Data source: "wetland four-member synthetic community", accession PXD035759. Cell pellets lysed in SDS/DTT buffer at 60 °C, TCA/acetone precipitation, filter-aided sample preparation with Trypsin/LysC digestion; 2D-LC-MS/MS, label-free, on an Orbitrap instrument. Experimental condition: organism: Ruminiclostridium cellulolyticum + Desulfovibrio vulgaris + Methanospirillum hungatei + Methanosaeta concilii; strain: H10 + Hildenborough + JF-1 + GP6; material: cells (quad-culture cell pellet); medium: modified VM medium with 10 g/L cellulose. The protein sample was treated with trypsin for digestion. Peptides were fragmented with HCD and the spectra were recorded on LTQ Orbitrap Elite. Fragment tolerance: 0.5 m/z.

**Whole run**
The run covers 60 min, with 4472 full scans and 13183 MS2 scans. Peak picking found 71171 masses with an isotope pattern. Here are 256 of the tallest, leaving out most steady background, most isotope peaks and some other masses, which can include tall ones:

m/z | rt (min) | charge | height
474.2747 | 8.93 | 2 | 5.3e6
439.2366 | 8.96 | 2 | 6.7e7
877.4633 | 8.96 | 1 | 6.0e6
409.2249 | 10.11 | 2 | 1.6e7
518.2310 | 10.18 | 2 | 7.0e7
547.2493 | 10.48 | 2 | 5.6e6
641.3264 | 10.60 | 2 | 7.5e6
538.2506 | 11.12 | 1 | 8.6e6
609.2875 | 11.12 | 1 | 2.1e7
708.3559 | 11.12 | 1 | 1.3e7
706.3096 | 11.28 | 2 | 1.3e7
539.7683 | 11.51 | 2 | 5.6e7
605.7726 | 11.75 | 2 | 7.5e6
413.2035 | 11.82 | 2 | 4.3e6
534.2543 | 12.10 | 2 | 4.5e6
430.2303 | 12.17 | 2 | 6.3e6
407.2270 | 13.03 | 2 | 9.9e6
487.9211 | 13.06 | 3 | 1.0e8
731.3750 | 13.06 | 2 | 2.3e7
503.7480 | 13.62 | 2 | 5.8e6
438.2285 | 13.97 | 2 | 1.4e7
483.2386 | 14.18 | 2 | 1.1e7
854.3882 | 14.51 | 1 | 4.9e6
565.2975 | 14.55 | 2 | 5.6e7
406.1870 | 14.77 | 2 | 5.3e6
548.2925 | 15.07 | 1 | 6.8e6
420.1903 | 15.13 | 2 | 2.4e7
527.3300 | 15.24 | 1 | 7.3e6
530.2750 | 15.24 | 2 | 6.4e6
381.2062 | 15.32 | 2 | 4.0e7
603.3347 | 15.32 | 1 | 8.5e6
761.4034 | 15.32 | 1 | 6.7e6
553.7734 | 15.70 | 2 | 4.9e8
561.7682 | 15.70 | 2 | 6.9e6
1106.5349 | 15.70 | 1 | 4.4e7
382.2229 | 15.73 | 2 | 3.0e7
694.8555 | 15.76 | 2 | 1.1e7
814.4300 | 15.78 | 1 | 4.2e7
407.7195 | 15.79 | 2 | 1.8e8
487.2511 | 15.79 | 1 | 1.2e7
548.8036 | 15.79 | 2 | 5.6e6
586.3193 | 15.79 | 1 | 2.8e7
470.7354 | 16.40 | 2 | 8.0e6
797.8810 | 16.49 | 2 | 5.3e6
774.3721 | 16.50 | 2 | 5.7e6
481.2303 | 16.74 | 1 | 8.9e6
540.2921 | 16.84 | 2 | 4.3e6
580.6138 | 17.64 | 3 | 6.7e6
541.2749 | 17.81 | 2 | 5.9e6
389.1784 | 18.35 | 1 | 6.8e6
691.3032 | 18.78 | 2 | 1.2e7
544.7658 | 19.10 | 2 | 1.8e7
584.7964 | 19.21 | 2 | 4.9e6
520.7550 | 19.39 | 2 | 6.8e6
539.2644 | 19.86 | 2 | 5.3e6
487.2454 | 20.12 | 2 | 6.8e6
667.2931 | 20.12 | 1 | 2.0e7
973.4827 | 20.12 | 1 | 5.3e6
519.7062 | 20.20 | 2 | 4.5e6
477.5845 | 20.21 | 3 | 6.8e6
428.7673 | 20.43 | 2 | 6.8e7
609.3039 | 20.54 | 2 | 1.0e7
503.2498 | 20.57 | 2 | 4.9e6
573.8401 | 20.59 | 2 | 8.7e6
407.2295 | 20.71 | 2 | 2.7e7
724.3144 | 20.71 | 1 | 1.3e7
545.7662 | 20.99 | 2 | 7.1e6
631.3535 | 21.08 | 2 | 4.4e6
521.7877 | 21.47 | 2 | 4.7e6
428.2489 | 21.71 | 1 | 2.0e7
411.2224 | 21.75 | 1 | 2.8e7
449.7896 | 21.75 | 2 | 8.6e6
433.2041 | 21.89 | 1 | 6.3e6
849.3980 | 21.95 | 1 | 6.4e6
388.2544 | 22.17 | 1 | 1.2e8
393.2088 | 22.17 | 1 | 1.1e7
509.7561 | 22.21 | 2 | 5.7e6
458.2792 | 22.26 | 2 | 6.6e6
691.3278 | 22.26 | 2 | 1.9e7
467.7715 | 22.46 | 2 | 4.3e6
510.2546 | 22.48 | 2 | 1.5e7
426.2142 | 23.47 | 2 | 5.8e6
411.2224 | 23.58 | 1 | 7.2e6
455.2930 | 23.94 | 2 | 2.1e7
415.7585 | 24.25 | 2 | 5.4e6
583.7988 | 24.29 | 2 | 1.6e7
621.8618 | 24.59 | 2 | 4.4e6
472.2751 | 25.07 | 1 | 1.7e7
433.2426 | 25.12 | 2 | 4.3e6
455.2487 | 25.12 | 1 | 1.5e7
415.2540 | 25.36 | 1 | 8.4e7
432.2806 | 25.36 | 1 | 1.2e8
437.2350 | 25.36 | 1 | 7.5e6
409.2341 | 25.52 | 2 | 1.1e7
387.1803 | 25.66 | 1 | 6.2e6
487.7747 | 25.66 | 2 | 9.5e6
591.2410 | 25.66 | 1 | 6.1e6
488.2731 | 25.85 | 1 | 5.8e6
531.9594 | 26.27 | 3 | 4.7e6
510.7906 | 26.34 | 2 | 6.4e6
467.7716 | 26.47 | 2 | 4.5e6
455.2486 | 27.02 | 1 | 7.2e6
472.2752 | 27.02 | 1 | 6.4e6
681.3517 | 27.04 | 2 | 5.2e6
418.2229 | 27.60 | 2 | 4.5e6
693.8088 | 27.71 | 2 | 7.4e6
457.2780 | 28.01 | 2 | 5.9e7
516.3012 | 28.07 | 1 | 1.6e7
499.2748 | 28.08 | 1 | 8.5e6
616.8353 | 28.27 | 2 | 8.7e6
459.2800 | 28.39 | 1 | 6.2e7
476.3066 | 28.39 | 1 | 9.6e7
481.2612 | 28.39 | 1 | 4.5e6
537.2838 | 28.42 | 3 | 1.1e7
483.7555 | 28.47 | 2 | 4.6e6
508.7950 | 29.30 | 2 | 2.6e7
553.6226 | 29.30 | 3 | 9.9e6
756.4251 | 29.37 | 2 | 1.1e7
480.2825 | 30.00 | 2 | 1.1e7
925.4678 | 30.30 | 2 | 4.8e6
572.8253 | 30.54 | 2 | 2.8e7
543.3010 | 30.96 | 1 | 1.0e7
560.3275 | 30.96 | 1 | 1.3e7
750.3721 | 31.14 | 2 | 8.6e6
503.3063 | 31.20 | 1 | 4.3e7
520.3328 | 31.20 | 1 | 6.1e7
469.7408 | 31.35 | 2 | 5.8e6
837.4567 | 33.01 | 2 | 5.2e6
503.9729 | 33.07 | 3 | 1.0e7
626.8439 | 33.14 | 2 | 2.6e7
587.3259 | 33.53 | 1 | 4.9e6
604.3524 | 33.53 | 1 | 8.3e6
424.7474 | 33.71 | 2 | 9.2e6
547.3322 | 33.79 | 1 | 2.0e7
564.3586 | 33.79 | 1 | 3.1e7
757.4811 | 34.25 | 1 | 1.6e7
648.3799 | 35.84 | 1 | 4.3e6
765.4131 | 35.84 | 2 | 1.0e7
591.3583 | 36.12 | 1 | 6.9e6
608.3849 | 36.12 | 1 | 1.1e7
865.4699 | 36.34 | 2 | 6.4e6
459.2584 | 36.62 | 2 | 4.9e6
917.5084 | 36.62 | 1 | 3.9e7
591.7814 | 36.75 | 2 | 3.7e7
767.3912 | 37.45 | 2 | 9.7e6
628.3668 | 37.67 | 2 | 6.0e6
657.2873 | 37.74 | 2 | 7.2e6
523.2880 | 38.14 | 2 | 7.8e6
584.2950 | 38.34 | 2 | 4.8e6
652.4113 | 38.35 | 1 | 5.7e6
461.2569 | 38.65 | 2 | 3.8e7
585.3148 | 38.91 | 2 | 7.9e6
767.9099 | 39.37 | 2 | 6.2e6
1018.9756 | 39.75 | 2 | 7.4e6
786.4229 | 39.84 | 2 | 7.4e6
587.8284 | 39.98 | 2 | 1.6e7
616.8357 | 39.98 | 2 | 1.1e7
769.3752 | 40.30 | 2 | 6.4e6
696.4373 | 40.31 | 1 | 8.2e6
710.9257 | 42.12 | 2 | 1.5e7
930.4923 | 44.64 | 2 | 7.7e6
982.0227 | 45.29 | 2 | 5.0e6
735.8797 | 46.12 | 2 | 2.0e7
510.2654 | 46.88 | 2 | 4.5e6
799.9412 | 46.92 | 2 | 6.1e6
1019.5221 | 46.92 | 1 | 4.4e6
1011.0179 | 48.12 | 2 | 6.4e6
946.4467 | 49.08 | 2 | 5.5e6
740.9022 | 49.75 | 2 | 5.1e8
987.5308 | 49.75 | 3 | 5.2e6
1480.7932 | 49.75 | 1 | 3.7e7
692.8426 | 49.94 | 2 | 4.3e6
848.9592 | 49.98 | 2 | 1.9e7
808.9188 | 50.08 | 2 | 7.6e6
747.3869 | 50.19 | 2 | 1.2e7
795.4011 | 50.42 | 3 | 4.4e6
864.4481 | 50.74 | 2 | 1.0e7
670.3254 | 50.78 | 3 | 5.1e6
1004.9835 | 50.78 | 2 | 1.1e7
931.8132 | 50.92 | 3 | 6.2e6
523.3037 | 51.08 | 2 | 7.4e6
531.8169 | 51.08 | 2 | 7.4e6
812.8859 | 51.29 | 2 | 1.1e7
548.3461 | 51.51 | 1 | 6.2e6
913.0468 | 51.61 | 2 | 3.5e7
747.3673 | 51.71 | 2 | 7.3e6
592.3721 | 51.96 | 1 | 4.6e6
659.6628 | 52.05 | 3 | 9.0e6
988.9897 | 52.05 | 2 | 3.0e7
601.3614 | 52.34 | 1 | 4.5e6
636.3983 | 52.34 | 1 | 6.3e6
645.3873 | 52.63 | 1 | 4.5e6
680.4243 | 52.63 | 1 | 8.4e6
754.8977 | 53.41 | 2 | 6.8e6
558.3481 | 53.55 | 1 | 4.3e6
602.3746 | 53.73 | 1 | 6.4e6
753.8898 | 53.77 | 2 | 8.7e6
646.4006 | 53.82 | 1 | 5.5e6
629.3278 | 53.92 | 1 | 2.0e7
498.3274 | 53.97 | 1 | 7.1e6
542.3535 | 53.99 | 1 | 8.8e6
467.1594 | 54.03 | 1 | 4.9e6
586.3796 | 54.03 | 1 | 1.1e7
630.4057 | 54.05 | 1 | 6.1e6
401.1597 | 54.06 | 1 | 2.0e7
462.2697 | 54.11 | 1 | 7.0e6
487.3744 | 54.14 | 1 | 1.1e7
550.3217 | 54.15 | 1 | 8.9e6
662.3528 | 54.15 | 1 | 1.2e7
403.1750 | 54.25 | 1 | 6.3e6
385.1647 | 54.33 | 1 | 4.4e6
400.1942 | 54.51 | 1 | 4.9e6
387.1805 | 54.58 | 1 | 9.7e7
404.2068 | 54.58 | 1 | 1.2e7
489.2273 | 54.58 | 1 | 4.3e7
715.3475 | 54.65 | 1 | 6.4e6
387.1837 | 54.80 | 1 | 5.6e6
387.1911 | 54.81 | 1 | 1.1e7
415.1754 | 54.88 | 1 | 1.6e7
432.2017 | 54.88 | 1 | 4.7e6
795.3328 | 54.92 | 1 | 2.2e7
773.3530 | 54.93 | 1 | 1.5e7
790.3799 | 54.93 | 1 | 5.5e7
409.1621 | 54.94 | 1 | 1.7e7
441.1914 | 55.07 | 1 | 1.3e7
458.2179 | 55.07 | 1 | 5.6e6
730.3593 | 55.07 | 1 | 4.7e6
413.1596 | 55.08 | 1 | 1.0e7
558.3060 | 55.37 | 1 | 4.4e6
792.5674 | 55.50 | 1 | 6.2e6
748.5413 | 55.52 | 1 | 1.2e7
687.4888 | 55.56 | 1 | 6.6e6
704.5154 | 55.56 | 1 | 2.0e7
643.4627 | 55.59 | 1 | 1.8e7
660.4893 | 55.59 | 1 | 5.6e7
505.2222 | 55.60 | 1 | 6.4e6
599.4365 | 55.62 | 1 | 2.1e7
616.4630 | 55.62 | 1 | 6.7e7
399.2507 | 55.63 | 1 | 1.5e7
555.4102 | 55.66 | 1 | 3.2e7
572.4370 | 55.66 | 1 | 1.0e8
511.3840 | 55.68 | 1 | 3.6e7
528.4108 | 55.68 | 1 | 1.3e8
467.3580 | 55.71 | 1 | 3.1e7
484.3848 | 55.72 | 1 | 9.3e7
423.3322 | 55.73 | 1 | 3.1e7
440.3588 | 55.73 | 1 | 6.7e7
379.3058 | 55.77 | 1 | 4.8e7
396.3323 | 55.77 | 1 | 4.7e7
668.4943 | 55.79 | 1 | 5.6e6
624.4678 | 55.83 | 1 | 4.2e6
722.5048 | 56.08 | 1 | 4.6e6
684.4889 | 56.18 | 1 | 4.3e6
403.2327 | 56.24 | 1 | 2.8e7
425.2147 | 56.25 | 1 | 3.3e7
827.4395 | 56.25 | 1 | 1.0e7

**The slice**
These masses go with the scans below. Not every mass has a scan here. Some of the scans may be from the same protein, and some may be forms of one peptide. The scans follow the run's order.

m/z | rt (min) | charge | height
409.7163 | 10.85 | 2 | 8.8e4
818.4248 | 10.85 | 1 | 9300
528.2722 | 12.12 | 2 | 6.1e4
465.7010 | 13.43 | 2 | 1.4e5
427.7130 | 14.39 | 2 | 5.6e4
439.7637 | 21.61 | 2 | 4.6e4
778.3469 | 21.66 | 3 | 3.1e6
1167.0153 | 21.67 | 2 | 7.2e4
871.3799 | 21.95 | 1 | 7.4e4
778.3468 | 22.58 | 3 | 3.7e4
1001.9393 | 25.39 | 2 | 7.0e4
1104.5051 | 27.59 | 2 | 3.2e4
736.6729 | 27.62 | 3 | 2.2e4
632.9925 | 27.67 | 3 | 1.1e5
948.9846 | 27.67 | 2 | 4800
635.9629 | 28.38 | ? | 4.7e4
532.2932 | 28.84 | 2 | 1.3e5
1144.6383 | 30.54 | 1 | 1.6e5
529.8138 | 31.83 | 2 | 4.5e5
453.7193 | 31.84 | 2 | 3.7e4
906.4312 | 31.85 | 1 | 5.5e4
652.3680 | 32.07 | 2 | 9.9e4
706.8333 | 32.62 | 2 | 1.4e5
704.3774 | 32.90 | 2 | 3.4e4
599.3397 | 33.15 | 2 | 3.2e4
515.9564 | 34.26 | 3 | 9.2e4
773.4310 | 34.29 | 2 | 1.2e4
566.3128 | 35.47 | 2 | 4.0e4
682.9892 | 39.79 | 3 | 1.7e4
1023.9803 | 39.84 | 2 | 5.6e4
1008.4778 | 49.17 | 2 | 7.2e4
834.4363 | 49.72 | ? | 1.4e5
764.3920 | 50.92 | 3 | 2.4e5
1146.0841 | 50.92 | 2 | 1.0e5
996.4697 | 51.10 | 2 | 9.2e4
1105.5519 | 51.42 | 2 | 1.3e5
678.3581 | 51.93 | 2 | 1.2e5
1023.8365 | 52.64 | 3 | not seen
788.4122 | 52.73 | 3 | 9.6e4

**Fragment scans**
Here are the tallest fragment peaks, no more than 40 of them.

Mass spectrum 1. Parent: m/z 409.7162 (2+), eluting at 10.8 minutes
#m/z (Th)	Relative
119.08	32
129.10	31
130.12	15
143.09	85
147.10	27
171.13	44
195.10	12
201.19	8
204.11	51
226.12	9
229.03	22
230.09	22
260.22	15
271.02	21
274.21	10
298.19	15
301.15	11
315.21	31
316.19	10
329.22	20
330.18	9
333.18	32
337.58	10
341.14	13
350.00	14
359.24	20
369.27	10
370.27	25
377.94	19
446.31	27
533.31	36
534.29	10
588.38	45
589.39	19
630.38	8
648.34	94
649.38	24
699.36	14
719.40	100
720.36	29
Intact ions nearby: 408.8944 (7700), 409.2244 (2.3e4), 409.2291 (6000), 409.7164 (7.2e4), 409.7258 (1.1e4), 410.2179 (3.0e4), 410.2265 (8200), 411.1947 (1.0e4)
Suggested sequence: VADSLEGK, very high, 99%
Matched peaks:
mz,ion
147.10,y1
204.11,y2
333.18,y3
446.31,y4
533.31,y5
648.34,y6
719.40,y7
171.13,b2
129.10,y1-H2O
315.21,y3-H2O
143.09,a2
534.29,y5 13C
649.38,y6 13C
720.36,y7 13C

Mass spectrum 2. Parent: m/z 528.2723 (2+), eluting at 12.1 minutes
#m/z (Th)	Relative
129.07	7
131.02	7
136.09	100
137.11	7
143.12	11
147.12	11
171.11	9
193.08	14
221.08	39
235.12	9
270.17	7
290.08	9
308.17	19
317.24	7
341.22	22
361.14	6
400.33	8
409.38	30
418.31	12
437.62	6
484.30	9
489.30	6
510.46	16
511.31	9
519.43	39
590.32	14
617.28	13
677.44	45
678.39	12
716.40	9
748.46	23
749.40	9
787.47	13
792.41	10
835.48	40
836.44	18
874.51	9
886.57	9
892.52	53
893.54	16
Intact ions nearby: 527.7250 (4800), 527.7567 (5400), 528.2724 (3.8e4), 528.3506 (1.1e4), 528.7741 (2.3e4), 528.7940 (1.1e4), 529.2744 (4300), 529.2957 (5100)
Suggested sequence: YGSASTATGIK, very high, 99%
Matched peaks:
mz,ion
147.12,y1
317.24,y3
418.31,y4
489.30,y5
590.32,y6
677.44,y7
748.46,y8
835.48,y9
892.52,y10
221.08,b2
308.17,b3
129.07,y1-H2O
400.33,y4-H2O
409.38,y9-H2O++
874.51,y10-H2O
290.08,b3-H2O
361.14,b4-H2O
193.08,a2
519.43,prec-H2O++
678.39,y7 13C
749.40,y8 13C
836.44,y9 13C
893.54,y10 13C

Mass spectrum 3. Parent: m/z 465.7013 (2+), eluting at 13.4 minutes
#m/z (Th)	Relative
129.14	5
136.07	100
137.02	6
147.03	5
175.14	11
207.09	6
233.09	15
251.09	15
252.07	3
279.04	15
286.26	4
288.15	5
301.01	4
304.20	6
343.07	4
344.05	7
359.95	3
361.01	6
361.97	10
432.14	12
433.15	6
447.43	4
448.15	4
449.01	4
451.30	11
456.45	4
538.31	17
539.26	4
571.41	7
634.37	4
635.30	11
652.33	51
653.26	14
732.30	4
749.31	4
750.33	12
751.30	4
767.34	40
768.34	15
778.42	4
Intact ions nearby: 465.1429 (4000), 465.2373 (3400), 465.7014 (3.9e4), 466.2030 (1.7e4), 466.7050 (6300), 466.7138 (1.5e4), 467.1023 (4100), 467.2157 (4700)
Suggested sequence: YDNSFER, very high, 99%
Matched peaks:
mz,ion
175.14,y1
304.20,y2
451.30,y3
538.31,y4
652.33,y5
767.34,y6
279.04,b2
286.26,y2-H2O
634.37,y5-H2O
635.30,y5-NH3
749.31,y6-H2O
750.33,y6-NH3
251.09,a2
539.26,y4 13C
653.26,y5 13C
751.30,y6-NH3 13C
768.34,y6 13C

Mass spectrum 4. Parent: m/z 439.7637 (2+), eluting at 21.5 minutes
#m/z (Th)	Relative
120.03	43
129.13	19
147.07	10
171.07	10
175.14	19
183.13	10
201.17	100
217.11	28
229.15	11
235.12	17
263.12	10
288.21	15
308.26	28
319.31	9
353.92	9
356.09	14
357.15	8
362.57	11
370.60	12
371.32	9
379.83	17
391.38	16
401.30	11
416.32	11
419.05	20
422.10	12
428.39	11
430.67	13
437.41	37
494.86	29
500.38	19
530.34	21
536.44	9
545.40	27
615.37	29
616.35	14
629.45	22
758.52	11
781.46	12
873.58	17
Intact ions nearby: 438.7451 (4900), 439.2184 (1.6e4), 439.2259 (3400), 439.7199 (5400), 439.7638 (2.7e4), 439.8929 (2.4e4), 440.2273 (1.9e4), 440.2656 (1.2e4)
Suggested sequence: PGSHVIIR, high, 90%
Matched peaks:
mz,ion
175.14,y1
288.21,y2
401.30,y3
500.38,y4
319.31,y5++
781.46,y7
391.38,y7++
430.67,prec-H2O++

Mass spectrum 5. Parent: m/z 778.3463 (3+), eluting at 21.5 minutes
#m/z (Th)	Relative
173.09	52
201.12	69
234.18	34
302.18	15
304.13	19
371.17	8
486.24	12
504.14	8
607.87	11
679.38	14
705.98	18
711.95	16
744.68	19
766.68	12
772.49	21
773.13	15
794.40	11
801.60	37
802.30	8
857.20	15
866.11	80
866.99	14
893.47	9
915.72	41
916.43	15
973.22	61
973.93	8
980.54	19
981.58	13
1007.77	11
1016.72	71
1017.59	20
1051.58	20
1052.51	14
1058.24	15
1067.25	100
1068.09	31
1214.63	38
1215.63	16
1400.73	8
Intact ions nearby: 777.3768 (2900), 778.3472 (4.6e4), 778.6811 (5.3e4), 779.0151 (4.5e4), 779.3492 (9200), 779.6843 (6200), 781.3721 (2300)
Suggested sequence: AETSDVENSSVYASVDSKDDSK, very high, 99%
Matched peaks:
mz,ion
234.18,y2
679.38,y6
794.40,y7
893.47,y8
980.54,y9
1051.58,y10
1214.63,y11
607.87,y11++
1400.73,y13
744.68,y14++
801.60,y15++
866.11,y16++
915.72,y17++
973.22,y18++
1016.72,y19++
1067.25,y20++
201.12,b2
302.18,b3
504.14,b5
1058.24,y20-H2O++
371.17,b4-H2O
486.24,b5-H2O
916.43,b9-NH3
173.09,a2
711.95,b14-H2O++ or y20+++
772.49,prec-H2O+++
981.58,y9 13C
1052.51,y10 13C
1215.63,y11 13C

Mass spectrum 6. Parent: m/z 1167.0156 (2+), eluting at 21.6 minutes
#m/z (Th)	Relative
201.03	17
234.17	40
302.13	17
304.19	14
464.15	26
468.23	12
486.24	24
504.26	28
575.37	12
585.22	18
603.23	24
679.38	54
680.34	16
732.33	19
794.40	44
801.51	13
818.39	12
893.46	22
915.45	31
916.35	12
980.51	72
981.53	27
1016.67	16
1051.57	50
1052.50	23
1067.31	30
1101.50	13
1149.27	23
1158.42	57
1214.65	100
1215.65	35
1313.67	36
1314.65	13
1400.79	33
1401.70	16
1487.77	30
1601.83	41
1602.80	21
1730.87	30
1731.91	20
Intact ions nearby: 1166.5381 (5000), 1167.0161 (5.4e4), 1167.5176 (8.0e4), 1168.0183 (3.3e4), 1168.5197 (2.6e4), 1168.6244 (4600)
The same neutral mass as scan 5, in a different charge state and at about the same time. Recurring here: that scan's y8, y9, y10, y11, y13, y15++, y19++ and y20++.
Suggested sequence: AETSDVENSSVYASVDSKDDSK, very high, 99%
Matched peaks:
mz,ion
234.17,y2
464.15,y4
679.38,y6
794.40,y7
893.46,y8
980.51,y9
1051.57,y10
1214.65,y11
1313.67,y12
1400.79,y13
1487.77,y14
1601.83,y15
801.51,y15++
1730.87,y16
1016.67,y19++
1067.31,y20++
201.03,b2
302.13,b3
504.26,b5
603.23,b6
732.33,b7
486.24,b5-H2O
585.22,b6-H2O
1101.50,b11-H2O
818.39,a8
575.37,a6 or y5-NH3
915.45,b9-H2O or y17++
1158.42,prec-H2O++
680.34,y6 13C
981.53,y9 13C
1052.50,y10 13C
1215.65,y11 13C
1314.65,y12 13C
1401.70,y13 13C
1602.80,y15 13C
1731.91,y16 13C

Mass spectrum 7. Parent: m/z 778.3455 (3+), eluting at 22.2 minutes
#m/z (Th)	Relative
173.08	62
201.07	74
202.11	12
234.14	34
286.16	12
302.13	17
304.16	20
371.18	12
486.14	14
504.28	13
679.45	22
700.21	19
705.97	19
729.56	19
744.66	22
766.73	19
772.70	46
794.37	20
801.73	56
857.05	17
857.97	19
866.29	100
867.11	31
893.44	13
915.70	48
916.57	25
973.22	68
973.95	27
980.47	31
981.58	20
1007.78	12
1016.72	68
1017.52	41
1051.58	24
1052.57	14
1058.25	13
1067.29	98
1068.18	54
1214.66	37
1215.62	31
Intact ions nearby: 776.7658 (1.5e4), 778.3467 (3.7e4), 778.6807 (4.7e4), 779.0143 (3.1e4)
Same neutral mass as scan 6, at another charge. Recurring here: that scan's y7, y8, y9, y10, y11, y15++, y19++ and y20++.
Suggested sequence: AETSDVENSSVYASVDSKDDSK, very high, 99%
Matched peaks:
mz,ion
234.14,y2
679.45,y6
794.37,y7
893.44,y8
980.47,y9
1051.58,y10
1214.66,y11
744.66,y14++
801.73,y15++
866.29,y16++
915.70,y17++
973.22,y18++
1016.72,y19++
1067.29,y20++
201.07,b2
302.13,b3
504.28,b5
857.05,y16-H2O++
371.18,b4-H2O
486.14,b5-H2O
173.08,a2
772.70,prec-H2O+++
981.58,y9 13C
1052.57,y10 13C
1215.62,y11 13C

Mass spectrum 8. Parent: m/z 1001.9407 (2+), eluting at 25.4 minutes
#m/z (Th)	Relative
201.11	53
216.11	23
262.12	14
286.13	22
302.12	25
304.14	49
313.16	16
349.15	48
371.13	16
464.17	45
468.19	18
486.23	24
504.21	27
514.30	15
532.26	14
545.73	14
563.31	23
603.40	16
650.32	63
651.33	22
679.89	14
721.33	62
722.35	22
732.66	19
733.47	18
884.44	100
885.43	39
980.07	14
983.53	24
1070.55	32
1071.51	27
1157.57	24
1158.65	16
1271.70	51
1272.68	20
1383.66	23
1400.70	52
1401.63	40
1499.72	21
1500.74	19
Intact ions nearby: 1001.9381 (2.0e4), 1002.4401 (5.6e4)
Compared with scan 7, the neutral mass is about 330.15 Da lighter. Recurring here: that scan's b2, b3 and b5. Shifted by that mass: that scan's y6 to 349.15 (y3 here), y7 to 464.17 (y4 here), y8 to 563.31 (y5 here), y9 to 650.32 (y6 here), y10 to 721.33 (y7 here).
Suggested sequence: AETSDVENSSVYASVDSKD, very high, 99%
Matched peaks:
mz,ion
262.12,y2
349.15,y3
464.17,y4
563.31,y5
650.32,y6
721.33,y7
884.44,y8
983.53,y9
1070.55,y10
1157.57,y11
1271.70,y12
1400.70,y13
1499.72,y14
201.11,b2
302.12,b3
504.21,b5
603.40,b6
1383.66,y13-NH3
371.13,b4-H2O
486.23,b5-H2O
651.33,y6 13C
722.35,y7 13C
885.43,y8 13C
1071.51,y10 13C
1158.65,y11 13C
1272.68,y12 13C
1401.63,y13 13C
1500.74,y14 13C

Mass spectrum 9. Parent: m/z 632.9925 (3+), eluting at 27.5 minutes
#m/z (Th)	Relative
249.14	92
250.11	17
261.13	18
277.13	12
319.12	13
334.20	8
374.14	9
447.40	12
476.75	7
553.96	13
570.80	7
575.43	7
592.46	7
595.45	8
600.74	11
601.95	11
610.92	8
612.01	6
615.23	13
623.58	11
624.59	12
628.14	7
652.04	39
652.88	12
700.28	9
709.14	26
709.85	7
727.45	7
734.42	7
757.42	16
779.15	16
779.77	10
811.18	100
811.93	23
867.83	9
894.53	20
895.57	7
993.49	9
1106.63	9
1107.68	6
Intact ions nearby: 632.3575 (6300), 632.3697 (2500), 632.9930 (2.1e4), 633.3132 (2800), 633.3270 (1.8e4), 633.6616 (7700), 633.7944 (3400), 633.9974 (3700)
Suggested sequence: YIGM[Oxidation]NPVLVHGGGPDINK, very high, 99%
Matched peaks:
mz,ion
261.13,y2
374.14,y3
700.28,y7
757.42,y8
894.53,y9
993.49,y10
1106.63,y11
553.96,y11++
652.04,y13++
709.14,y14++
811.18,y16++
867.83,y17++
277.13,b2
334.20,b3
570.80,b10++
628.14,b12++
249.14,a2
895.57,y9 13C
1107.68,y11 13C

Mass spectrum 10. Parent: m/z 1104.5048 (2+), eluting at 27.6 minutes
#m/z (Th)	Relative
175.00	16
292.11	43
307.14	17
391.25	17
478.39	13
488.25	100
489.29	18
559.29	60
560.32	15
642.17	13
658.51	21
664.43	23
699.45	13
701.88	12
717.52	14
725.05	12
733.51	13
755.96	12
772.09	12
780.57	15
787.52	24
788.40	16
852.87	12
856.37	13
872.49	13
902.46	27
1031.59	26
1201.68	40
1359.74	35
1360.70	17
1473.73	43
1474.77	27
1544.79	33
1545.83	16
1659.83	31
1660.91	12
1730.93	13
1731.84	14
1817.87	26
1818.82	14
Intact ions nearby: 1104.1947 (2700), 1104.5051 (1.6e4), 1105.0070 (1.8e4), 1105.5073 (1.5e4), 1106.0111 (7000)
Suggested sequence: AGYVSADANGTVAEDEVAPSER, very high, 99%
Matched peaks:
mz,ion
175.00,y1
488.25,y4
559.29,y5
658.51,y6
787.52,y7
902.46,y8
1031.59,y9
1201.68,y11
1359.74,y13
1473.73,y14
1544.79,y15
1659.83,y16
1730.93,y17
292.11,b3
478.39,b5
664.43,b7
717.52,b8-H2O
391.25,y3 or b4
1817.87,y18 or b19
489.29,y4 13C
560.32,y5 13C
1360.70,y13 13C
1474.77,y14 13C
1545.83,y15 13C
1660.91,y16 13C
1731.84,y17 13C

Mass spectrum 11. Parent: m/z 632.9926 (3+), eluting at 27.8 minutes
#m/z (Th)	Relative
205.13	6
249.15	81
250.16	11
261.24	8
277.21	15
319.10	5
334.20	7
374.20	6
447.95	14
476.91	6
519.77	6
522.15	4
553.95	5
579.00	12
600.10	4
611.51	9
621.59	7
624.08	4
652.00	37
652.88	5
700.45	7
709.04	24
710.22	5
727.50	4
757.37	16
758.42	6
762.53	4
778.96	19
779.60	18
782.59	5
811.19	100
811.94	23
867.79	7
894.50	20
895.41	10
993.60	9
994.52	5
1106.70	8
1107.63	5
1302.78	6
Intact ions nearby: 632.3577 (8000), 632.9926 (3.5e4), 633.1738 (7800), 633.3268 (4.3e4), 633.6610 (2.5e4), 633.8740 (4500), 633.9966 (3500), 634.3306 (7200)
Same precursor as scan 9 and at about the same time. Shared peaks include scan 9's y8, y9, y10, y11, y11++, y13++, y14++ and y16++.
Suggested sequence: YIGM[Oxidation]NPVLVHGGGPDINK, very high, 99%
Matched peaks:
mz,ion
261.24,y2
374.20,y3
700.45,y7
757.37,y8
894.50,y9
447.95,y9++
993.60,y10
1106.70,y11
553.95,y11++
1302.78,y13
652.00,y13++
709.04,y14++
782.59,y15++
522.15,y15+++
811.19,y16++
579.00,y17+++
277.21,b2
334.20,b3
762.53,b15++
249.15,a2
758.42,y8 13C
895.41,y9 13C
994.52,y10 13C
1107.63,y11 13C

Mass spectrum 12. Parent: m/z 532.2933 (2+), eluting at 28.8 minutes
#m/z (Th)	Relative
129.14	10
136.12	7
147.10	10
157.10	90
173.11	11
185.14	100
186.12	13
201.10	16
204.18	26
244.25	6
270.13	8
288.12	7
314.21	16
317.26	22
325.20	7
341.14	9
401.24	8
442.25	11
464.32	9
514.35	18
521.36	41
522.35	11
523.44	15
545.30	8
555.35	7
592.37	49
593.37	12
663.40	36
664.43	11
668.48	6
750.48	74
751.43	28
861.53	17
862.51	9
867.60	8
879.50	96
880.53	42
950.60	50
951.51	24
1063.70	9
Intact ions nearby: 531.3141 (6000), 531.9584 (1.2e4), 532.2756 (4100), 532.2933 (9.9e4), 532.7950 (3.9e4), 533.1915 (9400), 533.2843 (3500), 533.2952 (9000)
Suggested sequence: LAEKTMAATK, high, 85%
Matched peaks:
mz,ion
147.10,y1
521.36,y5
750.48,y7
879.50,y8
950.60,y9
185.14,b2
314.21,b3
442.25,b4
129.14,y1-H2O
861.53,y8-H2O
157.10,a2
523.44,prec-H2O++
522.35,y5 13C
751.43,y7 13C
880.53,y8 13C
951.51,y9 13C

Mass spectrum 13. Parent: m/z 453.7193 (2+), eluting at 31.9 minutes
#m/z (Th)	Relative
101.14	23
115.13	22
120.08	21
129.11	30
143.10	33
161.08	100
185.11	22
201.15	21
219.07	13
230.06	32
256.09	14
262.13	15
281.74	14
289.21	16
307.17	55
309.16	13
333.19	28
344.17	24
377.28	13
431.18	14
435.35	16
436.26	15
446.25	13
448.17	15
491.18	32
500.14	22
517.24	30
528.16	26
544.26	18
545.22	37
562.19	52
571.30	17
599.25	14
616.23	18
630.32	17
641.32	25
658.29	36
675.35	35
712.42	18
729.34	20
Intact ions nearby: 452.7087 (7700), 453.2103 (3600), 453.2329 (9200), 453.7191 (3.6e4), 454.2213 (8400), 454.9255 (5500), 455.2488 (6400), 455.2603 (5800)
Suggested sequence: NDNFALAAA, very high, 99%
Matched peaks:
mz,ion
161.08,y2
230.06,b2
344.17,b3
491.18,b4
562.19,b5
675.35,b6
143.10,y2-H2O
544.26,b5-H2O
545.22,b5-NH3
658.29,b6-NH3
729.34,b7-NH3
120.08,imm(F)

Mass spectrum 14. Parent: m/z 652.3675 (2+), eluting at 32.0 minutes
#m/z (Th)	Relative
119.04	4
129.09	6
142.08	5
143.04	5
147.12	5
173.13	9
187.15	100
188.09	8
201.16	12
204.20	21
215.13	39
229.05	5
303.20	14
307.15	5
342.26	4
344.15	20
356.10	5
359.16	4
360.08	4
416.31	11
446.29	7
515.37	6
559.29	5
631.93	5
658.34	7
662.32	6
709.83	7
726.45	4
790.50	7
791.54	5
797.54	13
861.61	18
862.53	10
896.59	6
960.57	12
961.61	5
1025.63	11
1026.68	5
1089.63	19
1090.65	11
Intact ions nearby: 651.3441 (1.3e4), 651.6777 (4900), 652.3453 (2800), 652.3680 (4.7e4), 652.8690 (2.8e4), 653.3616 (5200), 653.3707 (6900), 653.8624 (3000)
Suggested sequence: TIEVAQM[Oxidation]VLVGK, high, 95%
Matched peaks:
mz,ion
147.12,y1
204.20,y2
303.20,y3
416.31,y4
515.37,y5
662.32,y6
790.50,y7
861.61,y8
960.57,y9
1089.63,y10
215.13,b2
344.15,b3
129.09,y1-H2O
187.15,a2
862.53,y8 13C
961.61,y9 13C
1090.65,y10 13C

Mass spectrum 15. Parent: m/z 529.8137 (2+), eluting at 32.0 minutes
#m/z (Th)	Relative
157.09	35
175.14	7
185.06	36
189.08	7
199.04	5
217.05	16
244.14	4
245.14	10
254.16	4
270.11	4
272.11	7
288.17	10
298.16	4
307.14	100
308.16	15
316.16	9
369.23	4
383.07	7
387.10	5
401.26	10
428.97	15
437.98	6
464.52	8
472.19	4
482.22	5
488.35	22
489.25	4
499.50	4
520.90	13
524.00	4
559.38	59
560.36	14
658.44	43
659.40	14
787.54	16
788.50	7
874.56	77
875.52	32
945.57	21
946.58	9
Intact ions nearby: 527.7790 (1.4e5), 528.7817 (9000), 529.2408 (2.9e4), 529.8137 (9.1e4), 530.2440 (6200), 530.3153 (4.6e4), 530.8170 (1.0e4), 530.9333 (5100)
Suggested sequence: LASEVASIIR, very high, 99%
Matched peaks:
mz,ion
175.14,y1
288.17,y2
488.35,y4
559.38,y5
658.44,y6
787.54,y7
874.56,y8
437.98,y8++
945.57,y9
185.06,b2
272.11,b3
428.97,y8-H2O++
464.52,y9-H2O++
254.16,b3-H2O
383.07,b4-H2O
482.22,b5-H2O
244.14,a3
157.09,a2 or y1-H2O
401.26,b4 or y3
520.90,prec-H2O++
489.25,y4 13C
560.36,y5 13C
659.40,y6 13C
788.50,y7 13C
875.52,y8 13C
946.58,y9 13C

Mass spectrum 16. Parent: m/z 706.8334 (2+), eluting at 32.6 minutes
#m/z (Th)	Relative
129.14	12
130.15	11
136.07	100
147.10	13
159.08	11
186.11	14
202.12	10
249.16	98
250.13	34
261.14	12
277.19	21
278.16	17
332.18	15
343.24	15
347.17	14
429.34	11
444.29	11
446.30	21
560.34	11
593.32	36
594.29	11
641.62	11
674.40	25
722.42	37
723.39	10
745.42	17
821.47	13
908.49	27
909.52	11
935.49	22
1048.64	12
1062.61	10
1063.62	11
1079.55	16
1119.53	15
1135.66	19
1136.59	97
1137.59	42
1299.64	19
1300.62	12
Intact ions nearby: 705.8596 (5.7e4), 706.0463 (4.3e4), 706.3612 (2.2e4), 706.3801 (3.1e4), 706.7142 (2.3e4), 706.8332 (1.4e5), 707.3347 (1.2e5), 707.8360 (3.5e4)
Suggested sequence: IYGGNWEFNNAK, very high, 99%
Matched peaks:
mz,ion
147.10,y1
332.18,y3
446.30,y4
593.32,y5
722.42,y6
908.49,y7
1079.55,y9
1136.59,y10
1299.64,y11
277.19,b2
129.14,y1-H2O
429.34,y4-NH3
1062.61,y9-NH3
1119.53,y10-NH3
674.40,b6-NH3
249.16,a2
136.07,imm(Y)
159.08,imm(W)
594.29,y5 13C
723.39,y6 13C
909.52,y7 13C
1137.59,y10 13C
1300.62,y11 13C

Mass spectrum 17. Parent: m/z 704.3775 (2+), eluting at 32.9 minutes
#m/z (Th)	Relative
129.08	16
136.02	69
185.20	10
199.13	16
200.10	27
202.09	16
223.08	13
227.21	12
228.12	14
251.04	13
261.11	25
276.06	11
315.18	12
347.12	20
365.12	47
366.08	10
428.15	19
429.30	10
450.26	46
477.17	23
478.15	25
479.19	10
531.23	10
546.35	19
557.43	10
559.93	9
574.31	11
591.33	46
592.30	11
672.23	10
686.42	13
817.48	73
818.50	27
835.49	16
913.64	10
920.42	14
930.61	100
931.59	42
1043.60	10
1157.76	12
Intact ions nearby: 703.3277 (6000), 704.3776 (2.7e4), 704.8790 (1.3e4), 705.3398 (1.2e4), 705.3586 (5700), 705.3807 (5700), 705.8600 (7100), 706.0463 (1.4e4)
Suggested sequence: YSNIILLNSENK, very high, 99%
Matched peaks:
mz,ion
261.11,y2
477.17,y4
817.48,y7
930.61,y8
1043.60,y9
1157.76,y10
251.04,b2
365.12,b3
478.15,b4
129.08,y1-H2O
347.12,b3-H2O
574.31,b5-NH3
223.08,a2
450.26,a4
591.33,y5 or b5
686.42,b6-H2O or y6-H2O
913.64,b8-H2O or y8-NH3
366.08,b3 13C
479.19,b4 13C
818.50,y7 13C

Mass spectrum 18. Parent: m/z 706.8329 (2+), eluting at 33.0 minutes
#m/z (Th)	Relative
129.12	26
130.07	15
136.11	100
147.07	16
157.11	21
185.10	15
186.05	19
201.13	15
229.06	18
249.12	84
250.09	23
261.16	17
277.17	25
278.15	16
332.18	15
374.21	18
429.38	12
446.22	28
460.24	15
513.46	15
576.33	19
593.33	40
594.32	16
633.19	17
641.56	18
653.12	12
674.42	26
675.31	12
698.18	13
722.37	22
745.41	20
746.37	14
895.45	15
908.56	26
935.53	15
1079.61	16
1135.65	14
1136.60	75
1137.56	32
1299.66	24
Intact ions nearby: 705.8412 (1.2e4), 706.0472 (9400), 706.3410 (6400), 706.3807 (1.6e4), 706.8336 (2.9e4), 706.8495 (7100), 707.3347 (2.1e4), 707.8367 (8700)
The same precursor as scan 16 and at about the same time. Recurring here: that scan's y3, y4, y5, y6, y7, y9, y10 and y11.
Suggested sequence: IYGGNWEFNNAK, very high, 99%
Matched peaks:
mz,ion
147.07,y1
332.18,y3
446.22,y4
593.33,y5
722.37,y6
908.56,y7
1079.61,y9
1136.60,y10
1299.66,y11
277.17,b2
129.12,y1-H2O
201.13,y2-NH3
576.33,y5-NH3
374.21,b4-NH3
249.12,a2
698.18,prec-H2O++
136.11,imm(Y)
594.32,y5 13C
1137.56,y10 13C

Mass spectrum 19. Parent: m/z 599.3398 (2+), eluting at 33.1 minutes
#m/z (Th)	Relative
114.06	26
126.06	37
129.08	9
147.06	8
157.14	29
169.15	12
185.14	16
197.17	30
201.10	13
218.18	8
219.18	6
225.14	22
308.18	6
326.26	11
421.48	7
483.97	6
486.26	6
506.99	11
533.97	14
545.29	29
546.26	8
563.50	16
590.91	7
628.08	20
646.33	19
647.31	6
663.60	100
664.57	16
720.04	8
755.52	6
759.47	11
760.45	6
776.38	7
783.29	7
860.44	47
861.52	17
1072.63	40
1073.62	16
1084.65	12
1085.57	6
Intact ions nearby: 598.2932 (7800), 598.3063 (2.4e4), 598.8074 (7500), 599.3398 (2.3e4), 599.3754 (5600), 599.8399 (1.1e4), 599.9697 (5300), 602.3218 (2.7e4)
Suggested sequence: none found

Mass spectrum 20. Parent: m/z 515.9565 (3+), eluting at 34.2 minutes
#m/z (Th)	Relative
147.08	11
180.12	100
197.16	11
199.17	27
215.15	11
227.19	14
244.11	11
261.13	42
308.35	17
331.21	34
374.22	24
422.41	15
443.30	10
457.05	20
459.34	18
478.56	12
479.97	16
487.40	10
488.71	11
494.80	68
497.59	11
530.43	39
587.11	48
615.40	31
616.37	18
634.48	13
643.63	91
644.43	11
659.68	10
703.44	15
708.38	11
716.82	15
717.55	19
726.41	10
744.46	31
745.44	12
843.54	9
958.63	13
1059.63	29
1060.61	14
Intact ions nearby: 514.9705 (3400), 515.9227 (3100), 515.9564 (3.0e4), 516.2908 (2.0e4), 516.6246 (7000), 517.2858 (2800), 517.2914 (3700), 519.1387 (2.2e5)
Suggested sequence: LM[Oxidation]LLTDVEGVKPSK, very high, 99%
Matched peaks:
mz,ion
147.08,y1
331.21,y3
459.34,y4
615.40,y6
308.35,y6++
744.46,y7
843.54,y8
422.41,y8++
958.63,y9
479.97,y9++
1059.63,y10
530.43,y10++
587.11,y11++
643.63,y12++
716.82,y13++
478.56,y13+++
261.13,b2
374.22,b3
487.40,b4
703.44,b6
494.80,b9++
726.41,y7-H2O
634.48,y12-H2O++
745.44,y7 13C
1060.61,y10 13C

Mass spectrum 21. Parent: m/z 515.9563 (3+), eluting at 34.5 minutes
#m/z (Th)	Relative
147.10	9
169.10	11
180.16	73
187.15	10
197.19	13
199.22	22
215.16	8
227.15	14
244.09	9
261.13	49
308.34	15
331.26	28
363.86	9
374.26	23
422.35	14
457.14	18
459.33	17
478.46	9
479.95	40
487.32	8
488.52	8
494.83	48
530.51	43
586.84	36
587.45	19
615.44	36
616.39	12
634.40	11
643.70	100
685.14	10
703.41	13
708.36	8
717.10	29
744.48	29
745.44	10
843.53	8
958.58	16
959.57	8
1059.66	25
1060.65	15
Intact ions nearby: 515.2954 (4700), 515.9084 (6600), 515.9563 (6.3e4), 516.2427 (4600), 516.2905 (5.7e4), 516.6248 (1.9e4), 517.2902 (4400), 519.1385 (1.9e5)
Same precursor as scan 20 and at about the same time. Recurring here: scan 20's y9, y9++, y10, y10++, y11++, y12++, y13++ and y13+++.
Suggested sequence: LM[Oxidation]LLTDVEGVKPSK, very high, 99%
Matched peaks:
mz,ion
147.10,y1
331.26,y3
459.33,y4
615.44,y6
308.34,y6++
744.48,y7
843.53,y8
422.35,y8++
958.58,y9
479.95,y9++
1059.66,y10
530.51,y10++
586.84,y11++
643.70,y12++
717.10,y13++
478.46,y13+++
261.13,b2
374.26,b3
487.32,b4
703.41,b6
494.83,b9++
363.86,y7-H2O++
634.40,y12-H2O++
616.39,y6 13C
745.44,y7 13C
959.57,y9 13C
1060.65,y10 13C

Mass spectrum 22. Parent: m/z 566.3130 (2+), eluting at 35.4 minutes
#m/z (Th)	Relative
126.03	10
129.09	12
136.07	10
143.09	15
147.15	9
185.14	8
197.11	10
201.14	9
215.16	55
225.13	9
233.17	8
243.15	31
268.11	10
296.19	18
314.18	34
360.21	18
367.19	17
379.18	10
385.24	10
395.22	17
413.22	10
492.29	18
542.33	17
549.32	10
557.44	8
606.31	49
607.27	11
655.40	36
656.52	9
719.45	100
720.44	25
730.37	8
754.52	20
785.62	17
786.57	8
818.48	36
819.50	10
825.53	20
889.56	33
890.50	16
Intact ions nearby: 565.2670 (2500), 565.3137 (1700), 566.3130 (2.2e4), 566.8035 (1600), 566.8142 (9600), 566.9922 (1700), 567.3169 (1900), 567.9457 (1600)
Suggested sequence: ELAVLNLM[Oxidation]GR, very high, 99%
Matched peaks:
mz,ion
379.18,y3
492.29,y4
606.31,y5
719.45,y6
360.21,y6++
818.48,y7
889.56,y8
243.15,b2
314.18,b3
413.22,b4
225.13,b2-H2O
296.19,b3-H2O
395.22,b4-H2O
215.16,a2
385.24,a4
557.44,prec-H2O++
607.27,y5 13C
720.44,y6 13C
819.50,y7 13C
890.50,y8 13C

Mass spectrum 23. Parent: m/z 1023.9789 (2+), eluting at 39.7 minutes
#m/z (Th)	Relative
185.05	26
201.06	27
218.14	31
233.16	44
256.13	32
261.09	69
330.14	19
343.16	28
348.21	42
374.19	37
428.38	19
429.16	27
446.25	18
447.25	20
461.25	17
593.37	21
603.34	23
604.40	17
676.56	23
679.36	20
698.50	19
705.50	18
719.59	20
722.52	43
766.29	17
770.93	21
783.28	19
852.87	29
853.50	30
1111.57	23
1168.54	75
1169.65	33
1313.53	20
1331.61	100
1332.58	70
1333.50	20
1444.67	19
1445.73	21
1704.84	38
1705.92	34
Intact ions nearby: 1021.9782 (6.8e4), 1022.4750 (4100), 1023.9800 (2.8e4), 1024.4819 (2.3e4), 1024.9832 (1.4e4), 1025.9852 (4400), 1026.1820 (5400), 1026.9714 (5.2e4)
Relative to scan 16, this peptide measures about 634.29 Da heavier. Recurring here: scan 16's y4, y5 and y6.
Suggested sequence: AAISPYIYGGNW[Dioxidation]EFNNAK, high, 85%
Matched peaks:
mz,ion
218.14,y2
446.25,y4
593.37,y5
722.52,y6
1111.57,y9
1168.54,y10
1331.61,y11
1444.67,y12
1704.84,y14
852.87,y14++
256.13,b3
343.16,b4
603.34,b6
428.38,y4-H2O
429.16,y4-NH3
1313.53,y11-H2O
698.50,b7-H2O
1169.65,y10 13C
1332.58,y11 13C
1445.73,y12 13C
1705.92,y14 13C

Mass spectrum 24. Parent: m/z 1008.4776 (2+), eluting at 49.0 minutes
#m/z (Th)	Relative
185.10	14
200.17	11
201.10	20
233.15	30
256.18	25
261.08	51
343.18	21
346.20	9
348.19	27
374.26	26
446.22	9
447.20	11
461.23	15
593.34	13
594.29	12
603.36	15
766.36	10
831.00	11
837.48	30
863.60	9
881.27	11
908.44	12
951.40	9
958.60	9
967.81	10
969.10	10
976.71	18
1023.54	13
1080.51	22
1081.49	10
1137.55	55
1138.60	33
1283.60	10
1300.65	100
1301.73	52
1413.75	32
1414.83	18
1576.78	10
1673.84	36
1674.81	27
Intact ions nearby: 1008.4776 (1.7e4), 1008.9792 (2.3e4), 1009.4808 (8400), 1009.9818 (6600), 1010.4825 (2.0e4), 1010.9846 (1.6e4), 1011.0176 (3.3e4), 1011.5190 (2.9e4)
Compared with scan 23, the neutral mass is about 31.00 Da lighter. The peaks in common include that scan's b3, b4, b6, y4 and y5. Shifted by that mass: that scan's y9 to 1080.51, y10 to 1137.55, y11 to 1300.65, y12 to 1413.75, y14 to 1673.84.
Suggested sequence: AAISPYIYGGN[Deamidated]WEFNNAK, moderate, 80%; alternatively AAISPYIYGGNWEFNN[Deamidated]AK, very low, 10%; alternatively AAISPYIYGGNWEFN[Deamidated]NAK, very low, 5%
Matched peaks (best match):
mz,ion
446.22,y4
593.34,y5
908.44,y7
1023.54,y8
1080.51,y9
1137.55,y10
1300.65,y11
1413.75,y12
1576.78,y13
1673.84,y14
837.48,y14++
881.27,y15++
256.18,b3
343.18,b4
603.36,b6
200.17,y2-H2O
201.10,y2-NH3
1283.60,y11-NH3
1081.49,y9 13C
1138.60,y10 13C
1301.73,y11 13C
1414.83,y12 13C
1674.81,y14 13C

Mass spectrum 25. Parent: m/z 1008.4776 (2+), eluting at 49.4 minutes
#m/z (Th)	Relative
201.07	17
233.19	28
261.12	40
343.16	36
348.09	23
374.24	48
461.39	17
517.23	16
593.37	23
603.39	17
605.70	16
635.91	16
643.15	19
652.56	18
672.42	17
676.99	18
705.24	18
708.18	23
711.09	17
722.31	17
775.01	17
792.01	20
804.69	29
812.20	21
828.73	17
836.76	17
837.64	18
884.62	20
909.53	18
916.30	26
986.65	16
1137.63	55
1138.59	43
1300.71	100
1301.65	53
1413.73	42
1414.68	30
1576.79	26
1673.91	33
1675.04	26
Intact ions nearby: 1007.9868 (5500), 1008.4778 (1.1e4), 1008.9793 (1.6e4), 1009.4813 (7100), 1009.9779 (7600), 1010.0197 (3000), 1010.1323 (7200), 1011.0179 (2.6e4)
Relative to scan 23, the neutral mass is about 31.00 Da lighter. Shared peaks include that scan's b4, b6, y5 and y6. Shifted by that mass, divided by the ion's charge: that scan's y10 to 1137.63, y11 to 1300.71, y12 to 1413.73, y14 to 1673.91, y14++ to 837.64.
Suggested sequence: AAISPYIYGGN[Deamidated]WEFNNAK, moderate, 65%
Matched peaks:
mz,ion
593.37,y5
722.31,y6
1137.63,y10
1300.71,y11
1413.73,y12
1576.79,y13
1673.91,y14
837.64,y14++
343.16,b4
603.39,b6
201.07,y2-NH3
828.73,y14-H2O++
1138.59,y10 13C
1301.65,y11 13C
1414.68,y12 13C
1675.04,y14 13C

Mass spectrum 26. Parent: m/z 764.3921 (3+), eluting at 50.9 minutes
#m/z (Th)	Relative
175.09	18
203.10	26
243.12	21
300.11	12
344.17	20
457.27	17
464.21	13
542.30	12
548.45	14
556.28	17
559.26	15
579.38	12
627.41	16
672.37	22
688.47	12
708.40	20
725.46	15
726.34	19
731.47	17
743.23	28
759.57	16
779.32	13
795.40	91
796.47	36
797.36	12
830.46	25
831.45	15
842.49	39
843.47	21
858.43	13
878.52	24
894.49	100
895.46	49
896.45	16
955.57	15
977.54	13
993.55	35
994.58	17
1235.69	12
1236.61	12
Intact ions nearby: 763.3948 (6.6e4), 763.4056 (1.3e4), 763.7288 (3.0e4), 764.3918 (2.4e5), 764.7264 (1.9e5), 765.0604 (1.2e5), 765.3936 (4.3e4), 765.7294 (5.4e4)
Suggested sequence: AMLQDIAVLTGGQVVSEDM[Oxidation]GIK, very high, 99%
Matched peaks:
mz,ion
464.21,y4
579.38,y5
708.40,y6
795.40,y7
894.49,y8
993.55,y9
1235.69,y12
203.10,b2
559.26,b5
672.37,b6
842.49,b8
955.57,b9
542.30,b5-NH3
726.34,b7-NH3
548.45,b11-H2O++
175.09,a2
725.46,y14++ or b7-H2O
796.47,y7 13C
843.47,b8 13C
895.46,y8 13C
994.58,y9 13C

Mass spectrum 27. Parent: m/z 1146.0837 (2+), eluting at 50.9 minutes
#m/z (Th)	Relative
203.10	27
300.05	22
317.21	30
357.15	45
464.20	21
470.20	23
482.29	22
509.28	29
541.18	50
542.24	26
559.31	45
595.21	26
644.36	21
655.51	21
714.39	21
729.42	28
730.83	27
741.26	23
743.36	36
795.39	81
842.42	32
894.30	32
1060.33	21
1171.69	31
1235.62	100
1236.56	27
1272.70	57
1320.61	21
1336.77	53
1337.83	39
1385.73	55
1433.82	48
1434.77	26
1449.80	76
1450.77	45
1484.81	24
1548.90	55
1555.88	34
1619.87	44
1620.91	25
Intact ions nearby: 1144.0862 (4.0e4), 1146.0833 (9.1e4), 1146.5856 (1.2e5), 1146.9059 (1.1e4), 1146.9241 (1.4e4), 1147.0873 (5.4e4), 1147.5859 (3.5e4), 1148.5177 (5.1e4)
The same neutral mass as scan 26, in a different charge state and at about the same time. Shared peaks include scan 26's b2, b5, b8, y4, y7, y8 and y12.
Suggested sequence: AMLQDIAVLTGGQVVSEDM[Oxidation]GIK, very high, 99%
Matched peaks:
mz,ion
317.21,y3
464.20,y4
795.39,y7
894.30,y8
1235.62,y12
1336.77,y13
1449.80,y14
1548.90,y15
1619.87,y16
203.10,b2
559.31,b5
743.36,b7
842.42,b8
541.18,b5-H2O
644.36,a6
1236.56,y12 13C
1337.83,y13 13C
1450.77,y14 13C
1620.91,y16 13C

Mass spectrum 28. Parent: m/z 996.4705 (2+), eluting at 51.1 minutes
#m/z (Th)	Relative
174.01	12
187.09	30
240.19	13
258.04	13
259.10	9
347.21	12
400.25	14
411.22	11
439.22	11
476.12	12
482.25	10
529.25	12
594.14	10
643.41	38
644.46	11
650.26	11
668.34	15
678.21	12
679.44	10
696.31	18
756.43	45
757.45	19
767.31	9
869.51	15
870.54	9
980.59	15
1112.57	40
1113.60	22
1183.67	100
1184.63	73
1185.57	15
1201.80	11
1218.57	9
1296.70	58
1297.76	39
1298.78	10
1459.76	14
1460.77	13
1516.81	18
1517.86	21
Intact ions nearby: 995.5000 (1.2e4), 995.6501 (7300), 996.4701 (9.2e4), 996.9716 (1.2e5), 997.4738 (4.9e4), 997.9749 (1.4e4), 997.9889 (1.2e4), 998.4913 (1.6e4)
Suggested sequence: no reliable match

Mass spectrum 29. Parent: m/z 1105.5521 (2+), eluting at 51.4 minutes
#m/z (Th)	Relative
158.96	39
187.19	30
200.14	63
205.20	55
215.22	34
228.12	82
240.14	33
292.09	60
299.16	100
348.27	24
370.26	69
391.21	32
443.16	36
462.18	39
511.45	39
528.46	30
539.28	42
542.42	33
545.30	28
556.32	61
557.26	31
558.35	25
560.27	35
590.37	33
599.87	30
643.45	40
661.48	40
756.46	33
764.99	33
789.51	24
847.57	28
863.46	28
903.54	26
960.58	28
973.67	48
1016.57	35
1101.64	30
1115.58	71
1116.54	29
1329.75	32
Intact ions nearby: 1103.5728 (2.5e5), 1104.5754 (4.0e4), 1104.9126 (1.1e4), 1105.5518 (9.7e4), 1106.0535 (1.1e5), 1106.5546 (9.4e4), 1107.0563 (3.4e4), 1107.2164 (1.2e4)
Suggested sequence: NLAAGEPYSLVTLQAAGYVSAD, very high, 99%
Matched peaks:
mz,ion
205.20,y2
292.09,y3
391.21,y4
228.12,b2
299.16,b3
370.26,b4
556.32,b6
903.54,b9
1016.57,b10
1115.58,b11
1329.75,b13
863.46,y9-H2O
539.28,b6-NH3
200.14,a2
528.46,a6
1116.54,b11 13C

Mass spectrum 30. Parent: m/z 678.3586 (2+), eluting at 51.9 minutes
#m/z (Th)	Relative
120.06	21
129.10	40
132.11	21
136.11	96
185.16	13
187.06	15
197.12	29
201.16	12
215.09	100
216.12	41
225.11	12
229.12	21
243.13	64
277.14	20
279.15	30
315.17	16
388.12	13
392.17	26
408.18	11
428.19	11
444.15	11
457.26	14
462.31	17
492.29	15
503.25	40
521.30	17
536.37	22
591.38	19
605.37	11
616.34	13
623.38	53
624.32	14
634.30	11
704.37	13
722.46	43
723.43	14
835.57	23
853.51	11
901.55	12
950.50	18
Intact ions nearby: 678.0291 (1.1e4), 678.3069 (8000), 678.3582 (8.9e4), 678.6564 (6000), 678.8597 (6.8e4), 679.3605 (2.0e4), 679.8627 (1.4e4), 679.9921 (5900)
Suggested sequence: ELYDIVSKFEL, very high, 99%
Matched peaks:
mz,ion
132.11,y1
408.18,y3
536.37,y4
623.38,y5
722.46,y6
835.57,y7
950.50,y8
243.13,b2
521.30,b4
634.30,b5
225.11,b2-H2O
503.25,b4-H2O
616.34,b5-H2O
215.09,a2
120.06,imm(F)
136.11,imm(Y)
624.32,y5 13C
723.43,y6 13C

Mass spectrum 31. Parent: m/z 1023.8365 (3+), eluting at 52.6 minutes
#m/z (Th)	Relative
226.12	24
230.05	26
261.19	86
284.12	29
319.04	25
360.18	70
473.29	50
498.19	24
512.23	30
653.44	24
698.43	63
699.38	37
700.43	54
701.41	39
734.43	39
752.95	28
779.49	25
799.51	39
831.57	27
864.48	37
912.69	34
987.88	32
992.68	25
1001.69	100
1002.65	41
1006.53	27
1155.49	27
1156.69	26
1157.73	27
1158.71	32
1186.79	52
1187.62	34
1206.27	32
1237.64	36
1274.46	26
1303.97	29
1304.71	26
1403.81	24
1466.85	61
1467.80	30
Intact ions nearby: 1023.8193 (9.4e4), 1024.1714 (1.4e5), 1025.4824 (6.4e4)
Suggested sequence: DAPLSLTPDTTDNYVYM[Oxidation]DELVNLLVNK, high, 90%
Matched peaks:
mz,ion
261.19,y2
360.18,y3
473.29,y4
700.43,y6
799.51,y7
912.69,y8
1156.69,y10
1466.85,y12
1186.79,y20++
284.12,b3
698.43,b7
752.95,b14++
699.38,b7 13C
1467.80,y12 13C

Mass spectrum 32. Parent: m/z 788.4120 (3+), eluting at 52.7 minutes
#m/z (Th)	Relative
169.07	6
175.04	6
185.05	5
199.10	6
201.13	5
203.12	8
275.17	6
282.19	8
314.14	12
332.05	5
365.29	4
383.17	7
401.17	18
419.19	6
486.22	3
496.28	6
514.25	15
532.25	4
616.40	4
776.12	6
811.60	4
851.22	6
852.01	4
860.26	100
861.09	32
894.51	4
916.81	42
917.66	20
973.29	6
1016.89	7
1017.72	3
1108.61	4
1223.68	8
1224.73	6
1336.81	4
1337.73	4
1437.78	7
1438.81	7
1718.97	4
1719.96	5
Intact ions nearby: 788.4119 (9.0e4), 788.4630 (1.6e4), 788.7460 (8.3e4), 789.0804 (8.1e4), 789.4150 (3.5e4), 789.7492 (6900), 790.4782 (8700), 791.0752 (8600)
Suggested sequence: DSESIIPALTIDDVYDLIDKK, very high, 99%
Matched peaks:
mz,ion
275.17,y2
616.40,y5
894.51,y7
1108.61,y9
1223.68,y10
1336.81,y11
1437.78,y12
776.12,y13++
811.60,y14++
1718.97,y15
860.26,y15++
916.81,y16++
973.29,y17++
1016.89,y18++
203.12,b2
332.05,b3
419.19,b4
532.25,b5
851.22,y15-H2O++
185.05,b2-H2O
314.14,b3-H2O
401.17,b4-H2O
175.04,a2
514.25,b5-H2O or b10++
1224.73,y10 13C
1438.81,y12 13C

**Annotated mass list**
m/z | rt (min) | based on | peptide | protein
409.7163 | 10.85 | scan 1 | VADSLEGK | Metallophosphoesterase (B8I763)
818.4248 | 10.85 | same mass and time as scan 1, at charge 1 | VADSLEGK | Metallophosphoesterase (B8I763)
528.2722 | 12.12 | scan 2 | YGSASTATGIK | cellulase (B8I5Z5)
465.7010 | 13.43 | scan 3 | YDNSFER | Methyl-accepting chemotaxis sensory transducer (B8I4S5)
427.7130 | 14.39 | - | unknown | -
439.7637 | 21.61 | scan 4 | PGSHVIIR | rqcH
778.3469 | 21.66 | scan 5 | AETSDVENSSVYASVDSKDDSK | cellulase (B8I5Z5)
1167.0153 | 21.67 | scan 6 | AETSDVENSSVYASVDSKDDSK | cellulase (B8I5Z5)
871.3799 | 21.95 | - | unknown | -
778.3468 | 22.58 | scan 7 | AETSDVENSSVYASVDSKDDSK | cellulase (B8I5Z5)
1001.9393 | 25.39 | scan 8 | AETSDVENSSVYASVDSKD | cellulase (B8I5Z5)
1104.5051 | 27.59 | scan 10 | AGYVSADANGTVAEDEVAPSER | cellulase (B8I5Z5)
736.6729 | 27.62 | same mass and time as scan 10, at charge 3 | AGYVSADANGTVAEDEVAPSER | cellulase (B8I5Z5)
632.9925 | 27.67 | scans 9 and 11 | YIGM[Oxidation]NPVLVHGGGPDINK | argB
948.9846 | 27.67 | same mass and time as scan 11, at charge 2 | YIGM[Oxidation]NPVLVHGGGPDINK | argB
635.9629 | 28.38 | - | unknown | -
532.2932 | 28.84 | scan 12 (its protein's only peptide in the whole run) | LAEKTMAATK | Methyl-accepting chemotaxis protein (Q72AY3) (rests on one peptide)
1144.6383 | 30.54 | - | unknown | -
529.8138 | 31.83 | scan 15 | LASEVASIIR | rplM
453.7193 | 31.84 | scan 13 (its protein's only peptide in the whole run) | NDNFALAAA | Proteolysis tag peptide encoded by tmRNA Clost_cellu_H10 (V6BGI4) (rests on one peptide)
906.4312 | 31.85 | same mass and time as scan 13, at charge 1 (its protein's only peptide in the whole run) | NDNFALAAA | Proteolysis tag peptide encoded by tmRNA Clost_cellu_H10 (V6BGI4) (rests on one peptide)
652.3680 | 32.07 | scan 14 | TIEVAQM[Oxidation]VLVGK | argB
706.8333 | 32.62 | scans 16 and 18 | IYGGNWEFNNAK | cellulase (B8I5Z5)
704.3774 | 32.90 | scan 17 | YSNIILLNSENK | rqcH
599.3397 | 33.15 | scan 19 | unknown | -
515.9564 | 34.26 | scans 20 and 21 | LM[Oxidation]LLTDVEGVKPSK | argB
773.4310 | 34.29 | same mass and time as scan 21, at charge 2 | LM[Oxidation]LLTDVEGVKPSK | argB
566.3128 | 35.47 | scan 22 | ELAVLNLM[Oxidation]GR | Metallophosphoesterase (B8I763)
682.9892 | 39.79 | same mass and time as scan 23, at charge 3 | AAISPYIYGGNW[Dioxidation]EFNNAK | cellulase (B8I5Z5)
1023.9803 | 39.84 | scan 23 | AAISPYIYGGNW[Dioxidation]EFNNAK | cellulase (B8I5Z5)
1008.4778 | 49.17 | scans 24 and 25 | AAISPYIYGGN[Deamidated]WEFNNAK (site uncertain) | cellulase (B8I5Z5)
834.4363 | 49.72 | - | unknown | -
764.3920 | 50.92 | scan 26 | AMLQDIAVLTGGQVVSEDM[Oxidation]GIK | groEL
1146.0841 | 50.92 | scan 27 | AMLQDIAVLTGGQVVSEDM[Oxidation]GIK | groEL
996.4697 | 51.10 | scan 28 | unknown | -
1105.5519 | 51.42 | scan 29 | NLAAGEPYSLVTLQAAGYVSAD | cellulase (B8I5Z5)
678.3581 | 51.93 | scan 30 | ELYDIVSKFEL | Methyl-accepting chemotaxis sensory transducer (B8I4S5)
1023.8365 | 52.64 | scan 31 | DAPLSLTPDTTDNYVYM[Oxidation]DELVNLLVNK | cellulase (B8I5Z5)
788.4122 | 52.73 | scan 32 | DSESIIPALTIDDVYDLIDKK | argB

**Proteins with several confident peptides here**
- Scans 1 and 22: 2 peptides of Metallophosphoesterase (Ccel_0606, B8I763). These scans cover residues 109-118 and 257-264 of its 264 residues.
- Scans 2, 5, 6, 7, 8, 10, 16, 18, 23, 24, 29 and 31: 8 peptides of cellulase (Ccel_0429, B8I5Z5). These scans cover residues 49-66, 126-162, 171-208 and 451-472 of its 861 residues. Scan 25 may belong here too.
- Scans 3 and 30: 2 peptides of Methyl-accepting chemotaxis sensory transducer (Ccel_2237, B8I4S5). These scans cover residues 337-343 and 666-676 of its 676 residues.
- Scans 4 and 17: 2 peptides of Rqc2 homolog RqcH (rqcH, B8I3G9). These scans cover residues 126-137 and 505-512 of its 592 residues.
- Scans 9, 11, 14, 20, 21 and 32: 4 peptides of Acetylglutamate kinase (argB, B8I8A5). These scans cover residues 55-72, 94-105 and 206-240 of its 303 residues.